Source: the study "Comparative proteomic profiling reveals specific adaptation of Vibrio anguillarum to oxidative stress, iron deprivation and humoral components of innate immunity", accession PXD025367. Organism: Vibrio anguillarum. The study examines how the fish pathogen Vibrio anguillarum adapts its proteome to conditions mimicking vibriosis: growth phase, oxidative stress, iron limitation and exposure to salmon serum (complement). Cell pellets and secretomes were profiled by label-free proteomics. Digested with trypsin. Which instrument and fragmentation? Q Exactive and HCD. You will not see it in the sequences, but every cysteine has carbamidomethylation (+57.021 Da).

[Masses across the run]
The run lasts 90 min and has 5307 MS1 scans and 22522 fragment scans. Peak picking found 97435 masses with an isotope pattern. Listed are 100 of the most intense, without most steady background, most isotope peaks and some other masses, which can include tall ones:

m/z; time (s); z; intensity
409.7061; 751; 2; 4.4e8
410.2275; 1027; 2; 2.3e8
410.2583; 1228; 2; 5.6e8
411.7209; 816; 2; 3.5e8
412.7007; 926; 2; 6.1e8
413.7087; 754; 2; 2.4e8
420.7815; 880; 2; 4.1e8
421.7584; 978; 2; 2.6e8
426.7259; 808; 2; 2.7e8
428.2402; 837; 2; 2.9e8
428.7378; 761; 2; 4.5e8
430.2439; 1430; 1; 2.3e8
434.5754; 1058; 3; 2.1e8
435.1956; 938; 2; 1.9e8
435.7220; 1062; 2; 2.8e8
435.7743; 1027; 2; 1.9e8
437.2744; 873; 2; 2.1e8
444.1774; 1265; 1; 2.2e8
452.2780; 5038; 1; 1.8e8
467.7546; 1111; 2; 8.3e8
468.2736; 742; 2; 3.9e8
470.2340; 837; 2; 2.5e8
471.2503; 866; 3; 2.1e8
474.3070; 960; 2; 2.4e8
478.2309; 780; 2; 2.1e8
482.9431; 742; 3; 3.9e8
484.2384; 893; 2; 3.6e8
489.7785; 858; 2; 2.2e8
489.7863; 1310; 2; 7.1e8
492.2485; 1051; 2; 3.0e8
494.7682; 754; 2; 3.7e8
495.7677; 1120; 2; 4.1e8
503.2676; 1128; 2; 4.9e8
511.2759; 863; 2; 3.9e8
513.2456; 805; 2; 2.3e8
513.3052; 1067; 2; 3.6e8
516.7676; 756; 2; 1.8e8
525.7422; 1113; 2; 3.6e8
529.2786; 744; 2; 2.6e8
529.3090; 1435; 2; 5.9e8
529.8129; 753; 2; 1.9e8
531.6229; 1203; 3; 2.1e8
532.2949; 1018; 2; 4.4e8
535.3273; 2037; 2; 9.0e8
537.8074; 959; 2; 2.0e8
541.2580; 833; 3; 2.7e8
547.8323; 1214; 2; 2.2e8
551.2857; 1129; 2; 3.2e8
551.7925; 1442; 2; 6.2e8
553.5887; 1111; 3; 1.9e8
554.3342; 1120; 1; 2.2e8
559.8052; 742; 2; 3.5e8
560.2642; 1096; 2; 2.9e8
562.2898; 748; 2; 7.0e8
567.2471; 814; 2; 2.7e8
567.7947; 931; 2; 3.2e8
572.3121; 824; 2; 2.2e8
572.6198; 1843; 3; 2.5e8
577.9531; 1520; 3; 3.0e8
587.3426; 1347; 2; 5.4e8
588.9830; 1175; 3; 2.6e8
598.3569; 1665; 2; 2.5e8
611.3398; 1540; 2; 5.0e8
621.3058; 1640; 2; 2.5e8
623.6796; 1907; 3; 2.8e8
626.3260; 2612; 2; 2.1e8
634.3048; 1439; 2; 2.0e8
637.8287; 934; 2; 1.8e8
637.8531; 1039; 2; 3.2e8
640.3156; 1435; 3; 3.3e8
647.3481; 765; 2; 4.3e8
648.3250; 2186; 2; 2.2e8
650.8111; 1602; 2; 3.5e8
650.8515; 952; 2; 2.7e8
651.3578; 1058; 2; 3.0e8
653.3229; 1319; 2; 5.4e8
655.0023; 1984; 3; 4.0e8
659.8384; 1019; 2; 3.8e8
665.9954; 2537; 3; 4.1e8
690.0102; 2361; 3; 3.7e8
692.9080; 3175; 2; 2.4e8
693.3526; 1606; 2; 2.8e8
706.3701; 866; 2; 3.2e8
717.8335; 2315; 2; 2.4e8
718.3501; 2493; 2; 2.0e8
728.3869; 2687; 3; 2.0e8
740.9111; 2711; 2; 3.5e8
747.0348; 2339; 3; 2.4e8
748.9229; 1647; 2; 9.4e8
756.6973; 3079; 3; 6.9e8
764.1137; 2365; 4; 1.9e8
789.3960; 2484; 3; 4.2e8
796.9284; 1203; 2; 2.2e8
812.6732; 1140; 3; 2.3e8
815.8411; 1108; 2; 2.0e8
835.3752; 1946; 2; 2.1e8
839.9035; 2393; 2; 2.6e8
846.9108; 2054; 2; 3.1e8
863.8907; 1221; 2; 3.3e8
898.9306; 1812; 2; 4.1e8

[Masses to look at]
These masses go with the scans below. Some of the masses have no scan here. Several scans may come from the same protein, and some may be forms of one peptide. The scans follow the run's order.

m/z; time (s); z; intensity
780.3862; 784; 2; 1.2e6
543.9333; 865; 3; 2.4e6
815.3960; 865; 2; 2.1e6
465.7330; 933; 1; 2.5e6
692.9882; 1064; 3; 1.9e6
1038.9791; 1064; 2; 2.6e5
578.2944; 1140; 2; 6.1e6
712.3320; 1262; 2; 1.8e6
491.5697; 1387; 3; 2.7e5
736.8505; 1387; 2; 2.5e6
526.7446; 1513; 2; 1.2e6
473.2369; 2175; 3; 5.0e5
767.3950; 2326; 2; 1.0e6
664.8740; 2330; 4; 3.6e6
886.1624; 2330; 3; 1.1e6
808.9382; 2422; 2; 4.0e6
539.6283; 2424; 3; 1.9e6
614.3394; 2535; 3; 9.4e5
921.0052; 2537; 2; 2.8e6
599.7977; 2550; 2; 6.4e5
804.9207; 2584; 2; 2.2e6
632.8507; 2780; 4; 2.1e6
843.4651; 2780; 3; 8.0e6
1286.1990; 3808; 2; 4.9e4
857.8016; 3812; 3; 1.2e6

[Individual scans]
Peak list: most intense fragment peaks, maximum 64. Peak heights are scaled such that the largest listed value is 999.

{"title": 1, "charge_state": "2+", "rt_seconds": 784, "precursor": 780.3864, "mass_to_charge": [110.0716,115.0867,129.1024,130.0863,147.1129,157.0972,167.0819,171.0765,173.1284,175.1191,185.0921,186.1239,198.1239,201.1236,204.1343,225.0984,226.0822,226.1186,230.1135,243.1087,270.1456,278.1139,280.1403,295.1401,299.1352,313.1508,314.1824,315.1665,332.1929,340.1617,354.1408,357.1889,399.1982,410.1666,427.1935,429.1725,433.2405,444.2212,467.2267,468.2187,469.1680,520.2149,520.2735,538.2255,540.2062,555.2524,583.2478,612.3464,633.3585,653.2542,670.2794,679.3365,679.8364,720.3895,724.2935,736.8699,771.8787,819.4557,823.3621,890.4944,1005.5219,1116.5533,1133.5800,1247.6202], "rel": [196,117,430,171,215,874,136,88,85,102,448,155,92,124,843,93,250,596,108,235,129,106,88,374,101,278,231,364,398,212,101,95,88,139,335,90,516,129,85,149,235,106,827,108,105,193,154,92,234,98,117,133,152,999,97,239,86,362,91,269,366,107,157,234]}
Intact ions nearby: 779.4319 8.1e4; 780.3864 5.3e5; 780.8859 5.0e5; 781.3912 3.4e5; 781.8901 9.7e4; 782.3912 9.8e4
Best candidate: SPQNQDAVSLSTQGK
Match probability: 0.99
Peak annotations:
720.3895: y7
157.0972: a2
204.1343: y2
520.2735: y5
226.1186: internal-PQ
433.2405: y4
185.0921: b2
129.1024: y1-H2O
332.1929: y3
295.1401: b3-H2O
1005.5219: y10
315.1665: y3-NH3
819.4557: y8
427.1935: b4
313.1508: b3
890.4944: y9
736.8699: y14^2+
243.1087: internal-QN
1247.6202: y12
633.3585: y6
314.1824: y3-H2O
147.1129: y1
340.1617: internal-PQN
555.2524: b5
130.0863: y1-NH3
1133.5800: y11
186.1239: y2-H2O
583.2478: internal-PQNQD
679.8364: y13-NH3^2+
468.2187: internal-PQNQ
410.1666: b4-NH3
167.0819: b2-H2O
679.3365: y13-H2O^2+
201.1236: internal-SL
670.2794: b6
538.2255: b5-NH3
230.1135: internal-TQ
1116.5533: y11-NH3
653.2542: b6-NH3
724.2935: b7-NH3
198.1239: internal-PQ-CO
823.3621: b8-NH3
429.1725: internal-NQDA
399.1982: a4
771.8787: precursor-NH3^2+
173.1284: internal-SL-CO

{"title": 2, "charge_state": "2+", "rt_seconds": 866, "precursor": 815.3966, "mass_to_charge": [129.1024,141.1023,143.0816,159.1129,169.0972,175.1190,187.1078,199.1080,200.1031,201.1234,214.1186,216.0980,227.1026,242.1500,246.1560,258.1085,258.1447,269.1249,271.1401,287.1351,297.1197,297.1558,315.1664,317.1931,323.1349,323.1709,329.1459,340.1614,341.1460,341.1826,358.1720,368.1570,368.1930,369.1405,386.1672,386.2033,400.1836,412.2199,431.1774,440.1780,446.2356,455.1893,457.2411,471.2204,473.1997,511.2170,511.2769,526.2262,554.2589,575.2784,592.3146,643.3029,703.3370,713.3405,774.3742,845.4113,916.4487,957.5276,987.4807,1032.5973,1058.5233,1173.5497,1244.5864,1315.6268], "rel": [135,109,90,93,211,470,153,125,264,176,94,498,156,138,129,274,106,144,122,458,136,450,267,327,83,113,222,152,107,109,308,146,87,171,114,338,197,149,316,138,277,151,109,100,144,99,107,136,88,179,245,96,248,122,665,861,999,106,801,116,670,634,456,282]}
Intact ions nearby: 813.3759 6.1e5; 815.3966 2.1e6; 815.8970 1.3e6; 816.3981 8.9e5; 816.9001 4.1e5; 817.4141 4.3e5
Best candidate: VSQAADAAAAAQEEAAR
Match probability: 0.99
Peak annotations:
916.4487: y9
845.4113: y8
987.4807: y10
1058.5233: y11
774.3742: y7
1173.5497: y12
216.0980: internal-SQ
175.1190: y1
287.1351: internal-SQA
1244.5864: y13
297.1558: b3-H2O
386.2033: b4
317.1931: y3
358.1720: internal-SQAA
1315.6268: y14
446.2356: y4
258.1085: internal-QE
315.1664: b3
200.1031: internal-QA
703.3370: y6
329.1459: internal-AQE
169.0972: b2-H2O
400.1836: internal-AAQE
575.2784: y5
187.1078: b2
269.1249: internal-SQA-H2O
246.1560: y2
271.1401: internal-QAA
713.3405: y15-H2O^2+
386.1672: internal-QAAD
457.2411: b5
643.3029: b7
214.1186: internal-AAA
159.1129: a2
143.0816: internal-AA
554.2589: b6-H2O
368.1930: b4-H2O

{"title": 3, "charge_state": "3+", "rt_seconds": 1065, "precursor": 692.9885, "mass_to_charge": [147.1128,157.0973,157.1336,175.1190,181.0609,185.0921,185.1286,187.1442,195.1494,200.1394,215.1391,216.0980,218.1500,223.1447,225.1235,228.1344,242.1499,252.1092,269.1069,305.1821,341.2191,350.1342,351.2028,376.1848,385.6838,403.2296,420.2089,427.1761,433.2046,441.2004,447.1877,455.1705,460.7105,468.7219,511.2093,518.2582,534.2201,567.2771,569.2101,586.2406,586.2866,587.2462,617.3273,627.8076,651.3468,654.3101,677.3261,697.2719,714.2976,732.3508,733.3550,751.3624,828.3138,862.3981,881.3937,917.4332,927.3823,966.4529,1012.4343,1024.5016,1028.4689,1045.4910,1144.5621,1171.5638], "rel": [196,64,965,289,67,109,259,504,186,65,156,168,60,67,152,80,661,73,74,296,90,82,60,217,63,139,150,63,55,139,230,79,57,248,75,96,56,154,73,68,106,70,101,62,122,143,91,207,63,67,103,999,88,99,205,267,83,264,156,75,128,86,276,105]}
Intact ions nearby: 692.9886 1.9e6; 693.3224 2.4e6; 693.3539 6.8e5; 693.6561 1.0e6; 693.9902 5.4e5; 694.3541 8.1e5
Best candidate: AIGEMHNQMVSQPSFDSAK
Match probability: 0.99
Peak annotations:
751.3624: y7
157.1336: a2
242.1499: b3
305.1821: y3
966.4529: y9
185.1286: b2
447.1877: internal-PSFD
376.1848: y7^2+
881.3937: b8
147.1128: y1
216.0980: internal-SQ
1012.4343: b9
567.2771: y5
420.2089: y4
654.3101: y6
441.2004: b8^2+
185.0921: internal-PS
733.3550: y7-H2O
862.3981: y8-NH3
350.1342: internal-SFD
455.1705: internal-GEMH
511.2093: internal-MHNQ
269.1069: internal-MH
252.1092: internal-HN
200.1394: y2-H2O
157.0973: internal-PS-CO
218.1500: y2
534.2201: internal-PSFDS
Probably co-isolated: IQVQGQDVDLDR [z=2] - y1 175.1190, b3 341.2191, y3 403.2296, y4 518.2582, y5 617.3273, y6 732.3508, y8 917.4332, y9 1045.4910, y10 1144.5621

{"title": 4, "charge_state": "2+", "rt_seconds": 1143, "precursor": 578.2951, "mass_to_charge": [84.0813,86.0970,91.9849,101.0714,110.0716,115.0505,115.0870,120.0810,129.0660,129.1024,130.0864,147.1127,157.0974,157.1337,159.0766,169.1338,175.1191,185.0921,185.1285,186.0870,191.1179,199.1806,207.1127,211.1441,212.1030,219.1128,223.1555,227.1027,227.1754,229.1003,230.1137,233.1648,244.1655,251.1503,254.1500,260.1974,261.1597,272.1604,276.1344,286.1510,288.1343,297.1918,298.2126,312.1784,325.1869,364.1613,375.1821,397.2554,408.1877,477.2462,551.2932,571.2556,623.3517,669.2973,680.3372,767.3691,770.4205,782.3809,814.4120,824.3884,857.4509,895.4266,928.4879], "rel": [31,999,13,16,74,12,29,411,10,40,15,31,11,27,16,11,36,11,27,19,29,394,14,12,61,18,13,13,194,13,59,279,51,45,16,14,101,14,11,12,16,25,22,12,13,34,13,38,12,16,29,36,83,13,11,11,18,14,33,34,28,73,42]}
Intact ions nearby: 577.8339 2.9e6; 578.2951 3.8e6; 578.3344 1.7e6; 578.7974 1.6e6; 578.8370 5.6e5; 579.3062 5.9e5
Best candidate: LFAGSETFQR
Match probability: 0.99
Peak annotations:
86.0970: imm(L/I)
120.0810: imm(F)
233.1648: a2
261.1597: b2
895.4266: y8
175.1191: y1
824.3884: y7
191.1179: internal-FA-CO
551.2932: y4
219.1128: internal-FA
101.0714: imm(Q)
375.1821: y6-H2O^2+
286.1510: y2-NH3
276.1344: internal-FQ
680.3372: y5
767.3691: y6
129.0660: internal-AG
Probably co-isolated: ILASFPEHLK [z=2] - y1 147.1127, b2 227.1754, y2 260.1974, b3 298.2126, y3 397.2554, y5 623.3517, y6 770.4205, y7 857.4509, y8 928.4879

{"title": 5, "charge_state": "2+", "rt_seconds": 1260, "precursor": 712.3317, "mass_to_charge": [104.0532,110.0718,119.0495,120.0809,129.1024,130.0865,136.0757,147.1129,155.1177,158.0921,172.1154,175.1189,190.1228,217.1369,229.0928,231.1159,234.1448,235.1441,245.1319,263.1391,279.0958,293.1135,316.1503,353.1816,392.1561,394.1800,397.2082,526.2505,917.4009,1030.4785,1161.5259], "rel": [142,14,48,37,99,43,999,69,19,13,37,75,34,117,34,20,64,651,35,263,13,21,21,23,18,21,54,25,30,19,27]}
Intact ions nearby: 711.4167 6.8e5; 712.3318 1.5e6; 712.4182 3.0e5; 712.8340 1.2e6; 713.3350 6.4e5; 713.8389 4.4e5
Best candidate: YVMLNNYEYSK
Match probability: 0.99
Peak annotations:
136.0757: imm(Y)
235.1441: a2
263.1391: b2
104.0532: imm(M)
129.1024: y1-H2O
147.1129: y1
234.1448: y2
397.2082: y3
130.0865: y1-NH3
245.1319: b2-H2O
229.0928: internal-NN
917.4009: y7
1161.5259: y9
526.2505: y4
293.1135: internal-YE
394.1800: b3
231.1159: internal-VM
1030.4785: y8
392.1561: internal-NNY

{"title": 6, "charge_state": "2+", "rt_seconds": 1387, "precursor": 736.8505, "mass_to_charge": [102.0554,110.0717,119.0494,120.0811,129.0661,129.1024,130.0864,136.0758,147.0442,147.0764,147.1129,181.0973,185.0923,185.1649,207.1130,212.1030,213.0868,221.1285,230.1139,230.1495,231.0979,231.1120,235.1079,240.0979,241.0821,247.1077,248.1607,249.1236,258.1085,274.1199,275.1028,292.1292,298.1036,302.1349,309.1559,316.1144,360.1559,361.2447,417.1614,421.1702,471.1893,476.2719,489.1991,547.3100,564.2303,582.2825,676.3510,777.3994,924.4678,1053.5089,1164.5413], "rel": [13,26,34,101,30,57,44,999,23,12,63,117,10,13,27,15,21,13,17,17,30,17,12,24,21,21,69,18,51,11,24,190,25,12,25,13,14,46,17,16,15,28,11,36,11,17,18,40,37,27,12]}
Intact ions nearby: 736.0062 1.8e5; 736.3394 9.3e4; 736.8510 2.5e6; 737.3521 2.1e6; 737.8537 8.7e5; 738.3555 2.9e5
Best candidate: GAYQEFTEADLTK
Match probability: 0.99
Peak annotations:
136.0758: imm(Y)
292.1292: b3
120.0811: imm(F)
248.1607: y2
147.1129: y1
129.1024: y1-H2O
258.1085: internal-QE
361.2447: y3
130.0864: y1-NH3
777.3994: y7
924.4678: y8
547.3100: y5
129.0661: b2
231.0979: internal-TE
476.2719: y4
207.1130: internal-AY-CO
1053.5089: y9
298.1036: internal-EAD-H2O
240.0979: internal-QE-H2O
213.0868: internal-TE-H2O
676.3510: y6
249.1236: internal-FT
582.2825: y10-H2O^2+
230.1139: internal-QE-CO
417.1614: internal-TEAD
231.1120: internal-FT-H2O
230.1495: y2-H2O
421.1702: internal-YQE
221.1285: internal-FT-CO
316.1144: internal-EAD
102.0554: imm(E)
1164.5413: y10-NH3
302.1349: internal-TEA
235.1079: internal-AY
274.1199: b3-H2O

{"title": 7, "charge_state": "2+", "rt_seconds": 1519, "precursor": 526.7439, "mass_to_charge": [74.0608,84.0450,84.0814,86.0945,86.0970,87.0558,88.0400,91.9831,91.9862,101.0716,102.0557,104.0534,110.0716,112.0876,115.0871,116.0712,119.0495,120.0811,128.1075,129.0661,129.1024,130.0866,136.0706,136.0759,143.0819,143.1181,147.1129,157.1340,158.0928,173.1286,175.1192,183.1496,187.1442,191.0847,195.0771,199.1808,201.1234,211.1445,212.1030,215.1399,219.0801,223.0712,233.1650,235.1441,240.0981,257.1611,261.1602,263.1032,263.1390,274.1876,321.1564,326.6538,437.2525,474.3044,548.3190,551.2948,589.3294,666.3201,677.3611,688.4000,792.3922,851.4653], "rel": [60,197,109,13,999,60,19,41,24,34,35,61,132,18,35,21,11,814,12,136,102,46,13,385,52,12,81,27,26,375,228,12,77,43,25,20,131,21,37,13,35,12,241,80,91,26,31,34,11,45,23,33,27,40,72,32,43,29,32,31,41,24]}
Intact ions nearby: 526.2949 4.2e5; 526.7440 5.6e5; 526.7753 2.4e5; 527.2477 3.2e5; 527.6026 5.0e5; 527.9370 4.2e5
Best candidate: (-17.03)-QQFDNYVR
Match probability: 0.99
Peak annotations:
120.0811: imm(F)
136.0759: imm(Y)
175.1192: y1
84.0450: a1
240.0981: b2
87.0558: imm(N)
274.1876: y2
212.1030: a2
101.0716: imm(Q)
551.2948: y4
666.3201: y5
437.2525: y3
257.1611: y2-NH3
158.0928: y1-NH3
88.0400: imm(D)
112.0876: imm(R-NH3)
223.0712: b2-NH3
Probably co-isolated: SLYVDSLVR [z=2] - b2 201.1234, y4 474.3044, y5 589.3294, y6 688.4000, y7 851.4653

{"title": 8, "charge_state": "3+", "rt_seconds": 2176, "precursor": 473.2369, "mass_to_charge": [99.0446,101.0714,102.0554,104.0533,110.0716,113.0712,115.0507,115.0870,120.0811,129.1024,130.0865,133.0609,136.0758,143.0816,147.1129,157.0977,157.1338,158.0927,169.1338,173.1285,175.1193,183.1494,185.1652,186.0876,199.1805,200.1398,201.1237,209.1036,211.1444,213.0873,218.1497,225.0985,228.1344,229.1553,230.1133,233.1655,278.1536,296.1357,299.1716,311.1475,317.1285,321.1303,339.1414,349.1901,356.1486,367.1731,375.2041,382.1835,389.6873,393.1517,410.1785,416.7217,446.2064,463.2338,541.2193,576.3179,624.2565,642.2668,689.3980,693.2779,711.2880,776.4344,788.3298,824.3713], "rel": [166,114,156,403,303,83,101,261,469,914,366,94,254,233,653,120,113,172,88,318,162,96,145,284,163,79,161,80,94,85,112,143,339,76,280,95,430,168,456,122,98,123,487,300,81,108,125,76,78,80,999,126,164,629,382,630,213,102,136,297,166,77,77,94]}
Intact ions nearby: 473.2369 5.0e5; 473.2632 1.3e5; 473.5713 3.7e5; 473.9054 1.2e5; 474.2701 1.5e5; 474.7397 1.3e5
Best candidate: unidentified

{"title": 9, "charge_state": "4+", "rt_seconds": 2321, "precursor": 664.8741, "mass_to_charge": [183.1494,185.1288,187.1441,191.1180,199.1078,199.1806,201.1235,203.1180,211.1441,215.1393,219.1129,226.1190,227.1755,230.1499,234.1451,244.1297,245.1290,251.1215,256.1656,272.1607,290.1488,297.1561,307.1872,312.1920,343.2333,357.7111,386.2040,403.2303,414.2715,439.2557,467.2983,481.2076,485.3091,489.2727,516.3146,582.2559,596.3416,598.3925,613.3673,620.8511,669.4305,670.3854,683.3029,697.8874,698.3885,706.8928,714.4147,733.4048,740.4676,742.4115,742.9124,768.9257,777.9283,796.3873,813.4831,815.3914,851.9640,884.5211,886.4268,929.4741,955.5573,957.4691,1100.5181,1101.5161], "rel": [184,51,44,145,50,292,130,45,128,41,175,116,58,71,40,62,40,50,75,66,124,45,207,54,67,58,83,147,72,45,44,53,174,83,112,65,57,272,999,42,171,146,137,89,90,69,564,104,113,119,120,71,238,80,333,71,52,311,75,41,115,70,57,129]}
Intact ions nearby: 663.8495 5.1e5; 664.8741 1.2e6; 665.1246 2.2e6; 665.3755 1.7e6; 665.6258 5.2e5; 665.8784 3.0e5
Best candidate: KTIAAIAAGDKEAATAAFAAVTPILDR
Match probability: 0.99
Peak annotations:
613.3673: y5
714.4147: y6
813.4831: y7
884.5211: y8
199.1806: internal-IL-CO
598.3925: b6
777.9283: b17^2+
307.1872: y5^2+
183.1494: internal-PI-CO
219.1129: internal-AF
485.3091: b5
669.4305: b7
403.2303: y3
191.1180: internal-AF-CO
201.1235: internal-VT
211.1441: internal-PI
290.1488: y2
742.9124: b16^2+ isotope
742.4115: b16^2+
955.5573: y9
740.4676: b8
516.3146: y4
733.4048: b16-H2O^2+
698.3885: b15-H2O^2+ isotope
697.8874: b15-H2O^2+
386.2040: y3-NH3
256.1656: internal-IAA
414.2715: b4
768.9257: b17-H2O^2+
230.1499: b2
706.8928: b15^2+
343.2333: b3
272.1607: internal-AVT
244.1297: internal-DK
357.7111: y6^2+
227.1755: internal-IL
596.3416: y5-NH3
312.1920: internal-TPI
185.1288: internal-IA
199.1078: internal-TP
439.2557: internal-PILD
467.2983: b5-H2O
187.1441: internal-TI-CO
620.8511: b13^2+
215.1393: internal-TI

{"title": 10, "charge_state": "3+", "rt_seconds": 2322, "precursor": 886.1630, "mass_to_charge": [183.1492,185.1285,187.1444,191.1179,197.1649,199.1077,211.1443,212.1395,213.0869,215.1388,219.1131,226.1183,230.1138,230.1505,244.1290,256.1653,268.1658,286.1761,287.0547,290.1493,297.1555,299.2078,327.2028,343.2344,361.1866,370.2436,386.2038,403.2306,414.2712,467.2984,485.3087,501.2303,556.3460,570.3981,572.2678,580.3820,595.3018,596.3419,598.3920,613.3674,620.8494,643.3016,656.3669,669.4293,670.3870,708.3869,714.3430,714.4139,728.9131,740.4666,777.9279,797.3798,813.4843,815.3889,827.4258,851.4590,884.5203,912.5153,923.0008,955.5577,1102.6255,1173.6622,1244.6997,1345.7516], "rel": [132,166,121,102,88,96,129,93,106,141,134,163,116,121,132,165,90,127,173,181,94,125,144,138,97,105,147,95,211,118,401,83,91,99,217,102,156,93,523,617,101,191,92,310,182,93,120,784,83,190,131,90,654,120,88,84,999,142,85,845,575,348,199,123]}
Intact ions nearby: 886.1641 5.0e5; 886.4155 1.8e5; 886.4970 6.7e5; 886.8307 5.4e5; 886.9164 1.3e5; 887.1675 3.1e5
The same neutral mass as scan 9, in a different charge state and at about the same time. The peaks in common include that scan's b17^2+, y2, y3, y5, y6, y7, y8 and y9.
Best candidate: KTIAAIAAGDKEAATAAFAAVTPILDR
Match probability: 0.99
Peak annotations:
884.5203: y8
955.5577: y9
714.4139: y6
813.4843: y7
613.3674: y5
1102.6255: y10
598.3920: b6
485.3087: b5
1173.6622: y11
669.4293: b7
414.2712: b4
1244.6997: y12
740.4666: b8
290.1493: y2
185.1285: internal-IA
256.1653: internal-IAA
386.2038: y3-NH3
327.2028: internal-AAIA
912.5153: b10
215.1388: internal-TI
343.2344: b3
219.1131: internal-AF
244.1290: internal-DK
183.1492: internal-PI-CO
777.9279: b17^2+
211.1443: internal-PI
286.1761: internal-TIA
1345.7516: y13
187.1444: internal-TI-CO
230.1505: b2
467.2984: b5-H2O
191.1179: internal-AF-CO
580.3820: b6-H2O
620.8494: b13^2+
570.3981: a6
361.1866: internal-AAFA
199.1077: internal-TP
403.2306: y3
212.1395: b2-H2O
596.3419: y5-NH3
656.3669: b14^2+
268.1658: internal-TIA-H2O
851.4590: b18^2+

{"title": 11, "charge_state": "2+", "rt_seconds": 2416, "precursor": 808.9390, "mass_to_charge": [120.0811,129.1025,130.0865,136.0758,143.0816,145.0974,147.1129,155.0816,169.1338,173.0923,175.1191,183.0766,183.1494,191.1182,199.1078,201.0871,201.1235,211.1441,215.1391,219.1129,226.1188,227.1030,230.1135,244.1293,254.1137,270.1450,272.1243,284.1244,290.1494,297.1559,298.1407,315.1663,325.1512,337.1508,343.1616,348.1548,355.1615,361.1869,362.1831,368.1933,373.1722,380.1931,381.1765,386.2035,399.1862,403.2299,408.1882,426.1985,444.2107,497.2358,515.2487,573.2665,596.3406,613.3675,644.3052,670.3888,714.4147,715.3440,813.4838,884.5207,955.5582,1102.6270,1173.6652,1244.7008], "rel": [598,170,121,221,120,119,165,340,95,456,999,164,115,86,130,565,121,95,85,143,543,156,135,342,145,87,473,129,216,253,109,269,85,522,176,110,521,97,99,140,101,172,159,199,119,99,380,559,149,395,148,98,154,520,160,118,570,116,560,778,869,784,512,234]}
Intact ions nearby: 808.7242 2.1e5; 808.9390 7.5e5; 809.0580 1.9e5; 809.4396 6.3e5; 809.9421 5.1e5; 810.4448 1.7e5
Against scan 10, this peptide measures about 1039.60 Da lighter. The peaks in common include scan 10's y5, y6, y7, y8, y9, y10, y11 and y12.
Best candidate: EAATAAFAAVTPILDR
Match probability: 0.99
Peak annotations:
175.1191: y1
955.5582: y9
1102.6270: y10
884.5207: y8
120.0811: imm(F)
714.4147: y6
201.0871: b2
813.4838: y7
426.1985: b5-H2O
355.1615: b4-H2O
613.3675: y5
1173.6652: y11
272.1243: b3
173.0923: a2
497.2358: b6-H2O
244.1293: a3
315.1663: internal-AATA
1244.7008: y12
290.1494: y2
386.2035: y3-NH3
183.0766: b2-H2O
644.3052: b7-H2O
596.3406: y5-NH3
444.2107: b5
515.2487: b6
254.1137: b3-H2O
219.1129: internal-AF
199.1078: internal-TP
201.1235: internal-VT
143.0816: internal-AA
715.3440: b8-H2O
183.1494: internal-PI-CO
373.1722: b4
403.2299: y3
361.1869: internal-AAFA
211.1441: internal-PI
191.1182: internal-AF-CO

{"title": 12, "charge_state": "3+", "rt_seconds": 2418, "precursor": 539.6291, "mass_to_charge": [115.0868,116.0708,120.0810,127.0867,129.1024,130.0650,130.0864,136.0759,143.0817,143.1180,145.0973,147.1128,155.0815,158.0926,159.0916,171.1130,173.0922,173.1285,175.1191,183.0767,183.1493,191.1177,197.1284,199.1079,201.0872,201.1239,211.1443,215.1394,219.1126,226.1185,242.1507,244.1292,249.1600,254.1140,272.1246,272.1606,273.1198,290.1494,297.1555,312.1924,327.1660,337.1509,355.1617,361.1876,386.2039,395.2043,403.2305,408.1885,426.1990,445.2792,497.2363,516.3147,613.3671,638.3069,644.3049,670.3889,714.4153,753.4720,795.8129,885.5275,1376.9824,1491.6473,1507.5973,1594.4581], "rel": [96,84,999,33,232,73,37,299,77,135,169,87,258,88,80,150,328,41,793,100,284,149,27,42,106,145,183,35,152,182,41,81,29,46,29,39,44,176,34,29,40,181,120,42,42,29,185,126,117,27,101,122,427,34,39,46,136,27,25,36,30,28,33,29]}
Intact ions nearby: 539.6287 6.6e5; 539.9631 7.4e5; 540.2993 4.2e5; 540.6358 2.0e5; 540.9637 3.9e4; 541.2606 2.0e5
The same neutral mass as scan 11, at another charge and at about the same time. Recurring here: that scan's b2, b3, y1, y2, y3, y5 and y6.
Best candidate: EAATAAFAAVTPILDR
Match probability: 0.99
Peak annotations:
120.0810: imm(F)
175.1191: y1
613.3671: y5
173.0922: a2
183.1493: internal-PI-CO
403.2305: y3
211.1443: internal-PI
290.1494: y2
219.1126: internal-AF
171.1130: internal-AV
191.1177: internal-AF-CO
201.1239: internal-VT
714.4153: y6
143.1180: internal-AV-CO
516.3147: y4
355.1617: b4-H2O
426.1990: b5-H2O
201.0872: b2
497.2363: b6-H2O
183.0767: b2-H2O
115.0868: internal-AA-CO
158.0926: y1-NH3
244.1292: a3
143.0817: internal-AA
254.1140: b3-H2O
273.1198: y2-NH3
386.2039: y3-NH3
199.1079: internal-TP
361.1876: internal-AAFA
173.1285: internal-VT-CO
242.1507: internal-AAV
644.3049: b7-H2O
272.1606: internal-AVT
312.1924: internal-TPI
272.1246: b3

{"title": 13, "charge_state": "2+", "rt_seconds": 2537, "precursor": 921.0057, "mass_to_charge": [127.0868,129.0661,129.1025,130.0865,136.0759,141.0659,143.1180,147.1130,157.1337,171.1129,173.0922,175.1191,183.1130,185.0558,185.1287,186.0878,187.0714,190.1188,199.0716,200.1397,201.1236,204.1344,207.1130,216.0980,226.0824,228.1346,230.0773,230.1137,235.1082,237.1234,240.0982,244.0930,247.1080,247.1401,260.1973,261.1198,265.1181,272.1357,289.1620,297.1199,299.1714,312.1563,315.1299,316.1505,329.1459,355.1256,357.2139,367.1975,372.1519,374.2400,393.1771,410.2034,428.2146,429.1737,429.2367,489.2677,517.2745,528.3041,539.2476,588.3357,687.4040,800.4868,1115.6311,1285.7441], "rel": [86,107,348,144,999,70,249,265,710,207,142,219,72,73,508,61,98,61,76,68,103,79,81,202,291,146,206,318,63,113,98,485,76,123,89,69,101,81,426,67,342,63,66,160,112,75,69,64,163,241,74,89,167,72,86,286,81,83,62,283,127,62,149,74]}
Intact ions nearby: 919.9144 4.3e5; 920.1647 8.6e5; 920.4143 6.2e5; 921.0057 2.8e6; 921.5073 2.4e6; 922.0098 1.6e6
Best candidate: ALNEQGISDILVVDNLK
Match probability: 0.99
Peak annotations:
157.1337: a2
185.1287: b2
129.1025: y1-H2O
299.1714: b3
489.2677: y4
588.3357: y5
147.1130: y1
374.2400: y3
428.2146: b4
372.1519: internal-NEQ
316.1505: internal-ISD
1115.6311: y10
130.0865: y1-NH3
687.4040: y6
329.1459: internal-VDN
260.1973: y2
410.2034: b4-H2O
429.2367: internal-ISDI
1285.7441: y12
429.1737: internal-NEQG
357.2139: y3-NH3
297.1199: internal-EQG-H2O
315.1299: internal-EQG
539.2476: b5-NH3
800.4868: y7

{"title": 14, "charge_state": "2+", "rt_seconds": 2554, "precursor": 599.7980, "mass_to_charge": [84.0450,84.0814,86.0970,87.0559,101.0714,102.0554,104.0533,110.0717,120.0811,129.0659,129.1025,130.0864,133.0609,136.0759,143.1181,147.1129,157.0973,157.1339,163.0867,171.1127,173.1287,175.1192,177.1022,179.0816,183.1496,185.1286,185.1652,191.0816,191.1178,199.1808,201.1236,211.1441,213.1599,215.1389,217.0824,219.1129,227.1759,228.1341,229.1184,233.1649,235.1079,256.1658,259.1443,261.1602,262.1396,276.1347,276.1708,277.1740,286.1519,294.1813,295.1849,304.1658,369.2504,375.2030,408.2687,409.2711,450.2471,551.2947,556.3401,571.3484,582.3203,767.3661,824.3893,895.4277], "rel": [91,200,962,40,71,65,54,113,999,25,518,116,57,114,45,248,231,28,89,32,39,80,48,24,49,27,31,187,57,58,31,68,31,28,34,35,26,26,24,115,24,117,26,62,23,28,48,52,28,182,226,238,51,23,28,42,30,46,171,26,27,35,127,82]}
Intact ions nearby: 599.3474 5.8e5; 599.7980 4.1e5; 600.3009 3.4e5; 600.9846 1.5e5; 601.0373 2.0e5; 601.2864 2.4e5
Compared with scan 4, this peptide measures about 43.01 Da heavier. The peaks in common include that scan's y1, y4, y6, y7 and y8. Shifted by that mass: that scan's b2 to 304.1658.
Best candidate: (+43.01)-LFAGSETFQR
Match probability: 0.90
Peak annotations:
120.0811: imm(F)
86.0970: imm(L/I)
129.1025: a1
304.1658: b2
157.0973: b1
824.3893: y7
84.0450: imm(E-H2O)
895.4277: y8
175.1192: y1
101.0714: imm(Q)
102.0554: imm(E)
191.1178: internal-FA-CO
276.1708: a2
551.2947: y4
219.1129: internal-FA
767.3661: y6
217.0824: internal-SE
450.2471: y3
276.1347: internal-FQ
286.1519: b2-H2O
129.0659: internal-AG
375.2030: b3

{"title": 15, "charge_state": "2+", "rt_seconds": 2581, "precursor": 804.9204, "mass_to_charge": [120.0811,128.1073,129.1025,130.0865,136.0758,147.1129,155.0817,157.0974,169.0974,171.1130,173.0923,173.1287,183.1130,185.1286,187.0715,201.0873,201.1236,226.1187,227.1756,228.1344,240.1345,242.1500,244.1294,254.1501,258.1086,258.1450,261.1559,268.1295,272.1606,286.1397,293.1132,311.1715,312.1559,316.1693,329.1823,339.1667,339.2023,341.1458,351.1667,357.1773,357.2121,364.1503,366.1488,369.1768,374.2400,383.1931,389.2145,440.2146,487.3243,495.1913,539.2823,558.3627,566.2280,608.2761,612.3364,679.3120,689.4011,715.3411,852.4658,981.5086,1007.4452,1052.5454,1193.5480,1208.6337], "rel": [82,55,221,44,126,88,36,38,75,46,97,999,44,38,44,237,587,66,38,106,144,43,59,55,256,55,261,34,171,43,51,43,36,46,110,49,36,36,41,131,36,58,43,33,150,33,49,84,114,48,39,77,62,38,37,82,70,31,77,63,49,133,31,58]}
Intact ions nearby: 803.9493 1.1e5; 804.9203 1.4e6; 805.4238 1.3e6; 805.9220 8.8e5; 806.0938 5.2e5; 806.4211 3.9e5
Best candidate: TVAEGVAEYMALINK
Match probability: 0.99
Peak annotations:
173.1287: a2
201.1236: b2
261.1559: y2
258.1086: internal-AEG
201.0873: internal-AE
129.1025: y1-H2O
272.1606: b3
374.2400: y3
1052.5454: y9
357.1773: internal-VAEG
136.0758: imm(Y)
487.3243: y4
228.1344: internal-IN
173.0923: internal-AE-CO
147.1129: y1
440.2146: b5-H2O
558.3627: y5
852.4658: y7
689.4011: y6
981.5086: y8
244.1294: y2-NH3
1208.6337: y11
364.1503: internal-AEY
254.1501: b3-H2O
293.1132: internal-EY
495.1913: internal-AEYM
171.1130: internal-VA
316.1693: internal-MAL
183.1130: b2-H2O
130.0865: y1-NH3
187.0715: internal-EG
286.1397: internal-EGV
366.1488: internal-YMA
539.2823: b6-H2O
185.1286: internal-AL
227.1756: internal-LI
157.0974: internal-GV
357.2121: y3-NH3
268.1295: internal-EGV-H2O
383.1931: b4-H2O

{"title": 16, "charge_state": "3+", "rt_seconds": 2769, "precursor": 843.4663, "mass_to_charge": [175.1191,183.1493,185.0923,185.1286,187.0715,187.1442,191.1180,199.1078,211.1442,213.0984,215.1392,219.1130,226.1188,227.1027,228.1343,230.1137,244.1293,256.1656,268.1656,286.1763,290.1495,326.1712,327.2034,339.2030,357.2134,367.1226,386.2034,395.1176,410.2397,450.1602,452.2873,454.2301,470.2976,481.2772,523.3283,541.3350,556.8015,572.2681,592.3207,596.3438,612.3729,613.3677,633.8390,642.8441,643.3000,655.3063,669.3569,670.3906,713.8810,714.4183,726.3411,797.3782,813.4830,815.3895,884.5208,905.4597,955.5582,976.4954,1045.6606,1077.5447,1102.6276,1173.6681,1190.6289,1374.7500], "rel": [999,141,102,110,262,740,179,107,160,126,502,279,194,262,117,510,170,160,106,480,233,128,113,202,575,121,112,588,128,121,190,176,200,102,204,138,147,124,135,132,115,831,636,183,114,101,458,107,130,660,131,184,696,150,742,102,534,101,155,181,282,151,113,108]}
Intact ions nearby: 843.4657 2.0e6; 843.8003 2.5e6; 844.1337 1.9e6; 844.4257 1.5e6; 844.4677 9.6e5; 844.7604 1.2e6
Against scan 10, this peptide measures about 128.09 Da lighter. Recurring here: that scan's y2, y5, y6, y7, y8, y9, y10 and y11. Moved by the same mass: that scan's b3 to 215.1392 (b2 here), b4 to 286.1763 (b3 here), b5 to 357.2134 (b4 here), b6 to 470.2976 (b5 here), b7 to 541.3350 (b6 here).
Best candidate: TIAAIAAGDKEAATAAFAAVTPILDR
Match probability: 0.99
Peak annotations:
175.1191: y1
613.3677: y5
884.5208: y8
187.1442: a2
813.4830: y7
714.4183: y6
633.8390: b14-H2O^2+
357.2134: b4
955.5582: y9
215.1392: b2
286.1763: b3
669.3569: b15-H2O^2+
1102.6276: y10
219.1130: internal-AF
290.1495: y2
523.3283: b6-H2O
339.2030: b4-H2O
470.2976: b5
452.2873: b5-H2O
642.8441: b14^2+
191.1180: internal-AF-CO
244.1293: internal-DK
211.1442: internal-PI
256.1656: internal-IAA
1173.6681: y11
556.8015: b12^2+
183.1493: internal-PI-CO
541.3350: b6
592.3207: b13^2+
596.3438: y5-NH3
713.8810: b16^2+
612.3729: b7
327.2034: internal-AAIA
386.2034: y3-NH3
185.1286: internal-IA
199.1078: internal-TP
268.1656: b3-H2O

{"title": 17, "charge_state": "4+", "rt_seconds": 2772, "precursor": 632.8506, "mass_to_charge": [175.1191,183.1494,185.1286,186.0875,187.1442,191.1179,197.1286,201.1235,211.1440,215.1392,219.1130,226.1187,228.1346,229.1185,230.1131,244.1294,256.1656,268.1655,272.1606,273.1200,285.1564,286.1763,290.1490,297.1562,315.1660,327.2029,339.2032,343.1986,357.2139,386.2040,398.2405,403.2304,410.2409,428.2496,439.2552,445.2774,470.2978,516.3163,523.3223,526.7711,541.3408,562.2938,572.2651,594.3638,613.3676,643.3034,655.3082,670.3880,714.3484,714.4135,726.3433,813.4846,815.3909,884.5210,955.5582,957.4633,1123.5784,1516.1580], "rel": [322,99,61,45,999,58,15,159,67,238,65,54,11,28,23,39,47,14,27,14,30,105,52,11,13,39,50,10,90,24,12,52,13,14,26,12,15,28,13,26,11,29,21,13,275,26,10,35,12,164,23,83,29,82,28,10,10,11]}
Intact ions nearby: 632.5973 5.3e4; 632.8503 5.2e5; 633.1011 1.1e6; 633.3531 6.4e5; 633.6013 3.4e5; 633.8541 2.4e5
The same neutral mass as scan 16, at another charge and at about the same time. Recurring here: scan 16's b6, y1, y2, y5, y6, y7, y8 and y9.
Best candidate: TIAAIAAGDKEAATAAFAAVTPILDR
Match probability: 0.99
Peak annotations:
187.1442: a2
175.1191: y1
613.3676: y5
215.1392: b2
714.4135: y6
201.1235: internal-VT
286.1763: b3
183.1494: internal-PI-CO
357.2139: b4
813.4846: y7
884.5210: y8
211.1440: internal-PI
219.1130: internal-AF
185.1286: internal-IA
191.1179: internal-AF-CO
403.2304: y3
290.1490: y2
339.2032: b4-H2O
256.1656: internal-IAA
327.2029: internal-AAIA
244.1294: internal-DK
229.1185: internal-LD
955.5582: y9
516.3163: y4
272.1606: internal-AVT
439.2552: internal-PILD
386.2040: y3-NH3
197.1286: b2-H2O
470.2978: b5
268.1655: b3-H2O
273.1200: y2-NH3
523.3223: b6-H2O
594.3638: b7-H2O
315.1660: internal-AATA
398.2405: y7-H2O^2+
541.3408: b6
343.1986: internal-AAVT

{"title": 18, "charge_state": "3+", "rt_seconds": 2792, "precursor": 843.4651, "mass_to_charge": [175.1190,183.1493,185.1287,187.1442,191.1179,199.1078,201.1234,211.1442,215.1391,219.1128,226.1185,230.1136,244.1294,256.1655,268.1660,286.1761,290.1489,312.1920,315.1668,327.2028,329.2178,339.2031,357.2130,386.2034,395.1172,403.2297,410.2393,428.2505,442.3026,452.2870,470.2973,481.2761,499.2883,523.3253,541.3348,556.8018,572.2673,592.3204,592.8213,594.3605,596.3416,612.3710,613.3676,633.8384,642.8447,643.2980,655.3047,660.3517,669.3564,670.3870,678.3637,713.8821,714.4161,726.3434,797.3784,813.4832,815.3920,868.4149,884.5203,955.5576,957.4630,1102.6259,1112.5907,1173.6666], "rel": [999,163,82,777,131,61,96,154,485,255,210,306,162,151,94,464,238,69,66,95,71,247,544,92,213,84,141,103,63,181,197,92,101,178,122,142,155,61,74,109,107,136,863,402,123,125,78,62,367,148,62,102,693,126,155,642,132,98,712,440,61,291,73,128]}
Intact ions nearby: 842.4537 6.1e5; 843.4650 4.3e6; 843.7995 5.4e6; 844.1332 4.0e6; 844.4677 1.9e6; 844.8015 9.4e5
Same neutral mass as scan 17, at another charge and at about the same time. Shared peaks include that scan's y1, y2, y3, y5, y6, y7, y8 and y9.
Best candidate: TIAAIAAGDKEAATAAFAAVTPILDR
Match probability: 0.99
Peak annotations:
175.1190: y1
613.3676: y5
187.1442: a2
884.5203: y8
714.4161: y6
813.4832: y7
357.2130: b4
215.1391: b2
286.1761: b3
955.5576: y9
633.8384: b14-H2O^2+
669.3564: b15-H2O^2+
1102.6259: y10
219.1128: internal-AF
339.2031: b4-H2O
290.1489: y2
470.2973: b5
452.2870: b5-H2O
523.3253: b6-H2O
183.1493: internal-PI-CO
244.1294: internal-DK
211.1442: internal-PI
256.1655: internal-IAA
556.8018: b12^2+
612.3710: b7
191.1179: internal-AF-CO
1173.6666: y11
642.8447: b14^2+
541.3348: b6
594.3605: b7-H2O
596.3416: y5-NH3
713.8821: b16^2+
499.2883: y4-NH3
201.1234: internal-VT
327.2028: internal-AAIA
268.1660: b3-H2O
386.2034: y3-NH3
403.2297: y3
185.1287: internal-IA
592.8213: b13^2+ isotope
1112.5907: b12
329.2178: a4
312.1920: internal-TPI
315.1668: internal-AATA
442.3026: a5
678.3637: b15^2+
199.1078: internal-TP
592.3204: b13^2+

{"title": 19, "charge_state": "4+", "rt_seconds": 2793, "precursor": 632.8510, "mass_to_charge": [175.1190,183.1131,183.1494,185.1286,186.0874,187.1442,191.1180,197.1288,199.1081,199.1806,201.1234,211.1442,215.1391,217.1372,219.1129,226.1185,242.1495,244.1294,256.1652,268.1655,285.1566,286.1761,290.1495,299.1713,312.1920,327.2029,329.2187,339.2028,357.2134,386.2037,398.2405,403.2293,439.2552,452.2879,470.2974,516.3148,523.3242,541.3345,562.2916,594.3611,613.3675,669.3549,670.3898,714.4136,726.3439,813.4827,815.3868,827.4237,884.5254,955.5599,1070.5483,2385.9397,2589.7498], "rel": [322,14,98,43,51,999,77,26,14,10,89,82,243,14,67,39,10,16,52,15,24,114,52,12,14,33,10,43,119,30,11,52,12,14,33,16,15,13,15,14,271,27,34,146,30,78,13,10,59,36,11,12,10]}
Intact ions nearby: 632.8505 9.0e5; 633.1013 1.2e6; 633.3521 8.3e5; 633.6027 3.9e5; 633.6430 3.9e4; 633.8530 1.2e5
Same neutral mass as scan 18, at another charge and at about the same time. Shared peaks include that scan's y1, y2, y3, y5, y6, y7, y8 and y9.
Best candidate: TIAAIAAGDKEAATAAFAAVTPILDR
Match probability: 0.99
Peak annotations:
187.1442: a2
175.1190: y1
613.3675: y5
215.1391: b2
714.4136: y6
357.2134: b4
286.1761: b3
183.1494: internal-PI-CO
201.1234: internal-VT
211.1442: internal-PI
813.4827: y7
191.1180: internal-AF-CO
219.1129: internal-AF
884.5254: y8
403.2293: y3
256.1652: internal-IAA
290.1495: y2
185.1286: internal-IA
339.2028: b4-H2O
955.5599: y9
470.2974: b5
327.2029: internal-AAIA
386.2037: y3-NH3
669.3549: b15-H2O^2+
197.1288: b2-H2O
244.1294: internal-DK
516.3148: y4
268.1655: b3-H2O
523.3242: b6-H2O
183.1131: internal-VT-H2O
452.2879: b5-H2O
312.1920: internal-TPI
594.3611: b7-H2O
199.1081: internal-TP
541.3345: b6
439.2552: internal-PILD
398.2405: y7-H2O^2+
329.2187: a4
242.1495: internal-AAV

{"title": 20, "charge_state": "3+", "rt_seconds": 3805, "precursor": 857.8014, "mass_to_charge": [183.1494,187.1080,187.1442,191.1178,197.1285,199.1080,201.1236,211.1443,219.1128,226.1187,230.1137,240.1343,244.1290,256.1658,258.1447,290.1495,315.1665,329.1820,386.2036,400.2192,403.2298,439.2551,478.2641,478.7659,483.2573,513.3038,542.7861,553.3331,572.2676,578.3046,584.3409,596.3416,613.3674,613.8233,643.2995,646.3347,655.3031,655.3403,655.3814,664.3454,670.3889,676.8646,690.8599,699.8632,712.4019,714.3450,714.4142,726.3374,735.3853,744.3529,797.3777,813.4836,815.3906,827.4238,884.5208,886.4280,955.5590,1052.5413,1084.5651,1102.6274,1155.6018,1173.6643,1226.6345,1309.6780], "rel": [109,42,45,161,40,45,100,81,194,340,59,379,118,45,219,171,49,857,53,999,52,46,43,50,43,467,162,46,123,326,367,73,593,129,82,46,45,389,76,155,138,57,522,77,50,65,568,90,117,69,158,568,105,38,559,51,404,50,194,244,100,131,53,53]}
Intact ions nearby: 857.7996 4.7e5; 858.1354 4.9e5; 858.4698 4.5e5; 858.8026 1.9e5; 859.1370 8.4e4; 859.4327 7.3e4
Against scan 16, this peptide measures about 43.01 Da heavier. The peaks in common include that scan's y2, y5, y6, y7, y8, y9, y10 and y11. Moved by the same mass: scan 16's b2 to 258.1447, b3 to 329.1820, b4 to 400.2192, b5 to 513.3038, b6 to 584.3409.
Best candidate: (+43.01)-TIAAIAAGDKEAATAAFAAVTPILDR
Match probability: 0.90
Peak annotations:
400.2192: b4
329.1820: b3
613.3674: y5
813.4836: y7
714.4142: y6
884.5208: y8
690.8599: b15-H2O^2+
513.3038: b5
955.5590: y9
655.3403: b14-H2O^2+
240.1343: b2-H2O
584.3409: b6
578.3046: b12^2+
1102.6274: y10
258.1447: b2
1084.5651: b11
219.1128: internal-AF
290.1495: y2
542.7861: b11^2+
191.1178: internal-AF-CO
664.3454: b14^2+
1173.6643: y11
613.8233: b13^2+
244.1290: internal-DK
735.3853: b16^2+
183.1494: internal-PI-CO
201.1236: internal-VT
1155.6018: b12
211.1443: internal-PI
699.8632: b15^2+
655.3814: b7
596.3416: y5-NH3
1226.6345: b13
1309.6780: b14-H2O
386.2036: y3-NH3
403.2298: y3
478.7659: b10^2+ isotope
712.4019: b8
315.1665: internal-AATA
439.2551: internal-PILD
256.1658: internal-IAA
199.1080: internal-TP
478.2641: b10^2+
827.4238: b9

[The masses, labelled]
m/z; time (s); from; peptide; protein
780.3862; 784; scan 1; SPQNQDAVSLSTQGK; flgM
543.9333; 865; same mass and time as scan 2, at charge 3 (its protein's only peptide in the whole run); VSQAADAAAAAQEEAAR; lpp (rests on one peptide)
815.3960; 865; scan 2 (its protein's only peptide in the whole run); VSQAADAAAAAQEEAAR; lpp (rests on one peptide)
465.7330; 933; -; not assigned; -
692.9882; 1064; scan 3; AIGEMHNQMVSQPSFDSAK; flgM
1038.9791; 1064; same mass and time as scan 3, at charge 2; AIGEMHNQMVSQPSFDSAK; flgM
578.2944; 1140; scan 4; LFAGSETFQR; hldD
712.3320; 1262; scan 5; YVMLNNYEYSK; hldD
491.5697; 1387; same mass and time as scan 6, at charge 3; GAYQEFTEADLTK; hldD
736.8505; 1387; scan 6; GAYQEFTEADLTK; hldD
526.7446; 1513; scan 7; (-17.03)-QQFDNYVR; hldD
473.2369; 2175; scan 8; not assigned; -
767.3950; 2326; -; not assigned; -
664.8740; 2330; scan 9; KTIAAIAAGDKEAATAAFAAVTPILDR; rpsT
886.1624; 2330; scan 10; KTIAAIAAGDKEAATAAFAAVTPILDR; rpsT
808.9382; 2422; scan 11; EAATAAFAAVTPILDR; rpsT
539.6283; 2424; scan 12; EAATAAFAAVTPILDR; rpsT
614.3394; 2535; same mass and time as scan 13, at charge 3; ALNEQGISDILVVDNLK; hldD
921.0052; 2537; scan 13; ALNEQGISDILVVDNLK; hldD
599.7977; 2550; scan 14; (+43.01)-LFAGSETFQR; hldD
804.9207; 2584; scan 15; TVAEGVAEYMALINK; hldD
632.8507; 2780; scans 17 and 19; TIAAIAAGDKEAATAAFAAVTPILDR; rpsT
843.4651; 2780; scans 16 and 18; TIAAIAAGDKEAATAAFAAVTPILDR; rpsT
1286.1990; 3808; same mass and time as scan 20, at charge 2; (+43.01)-TIAAIAAGDKEAATAAFAAVTPILDR; rpsT
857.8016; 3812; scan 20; (+43.01)-TIAAIAAGDKEAATAAFAAVTPILDR; rpsT

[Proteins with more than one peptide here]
- Scans 1 and 3: 2 peptides of Negative regulator of flagellin synthesis (flgM, A0A191W5Q3). These scans cover residues 38-71 of its 106 residues.
- Scans 4, 5, 6, 7, 13, 14 and 15: 6 peptides of ADP-L-glycero-D-manno-heptose-6-epimerase (hldD, A0AAW4AU85). These scans cover residues 18-34, 88-98, 144-151, 205-214, 275-287 and 299-313 of its 313 residues.
- Scans 9, 10, 11, 12, 16, 17, 18, 19 and 20: 3 peptides of Small ribosomal subunit protein bS20 (rpsT, A0A191W1V9). These scans cover residues 34-60 of its 86 residues.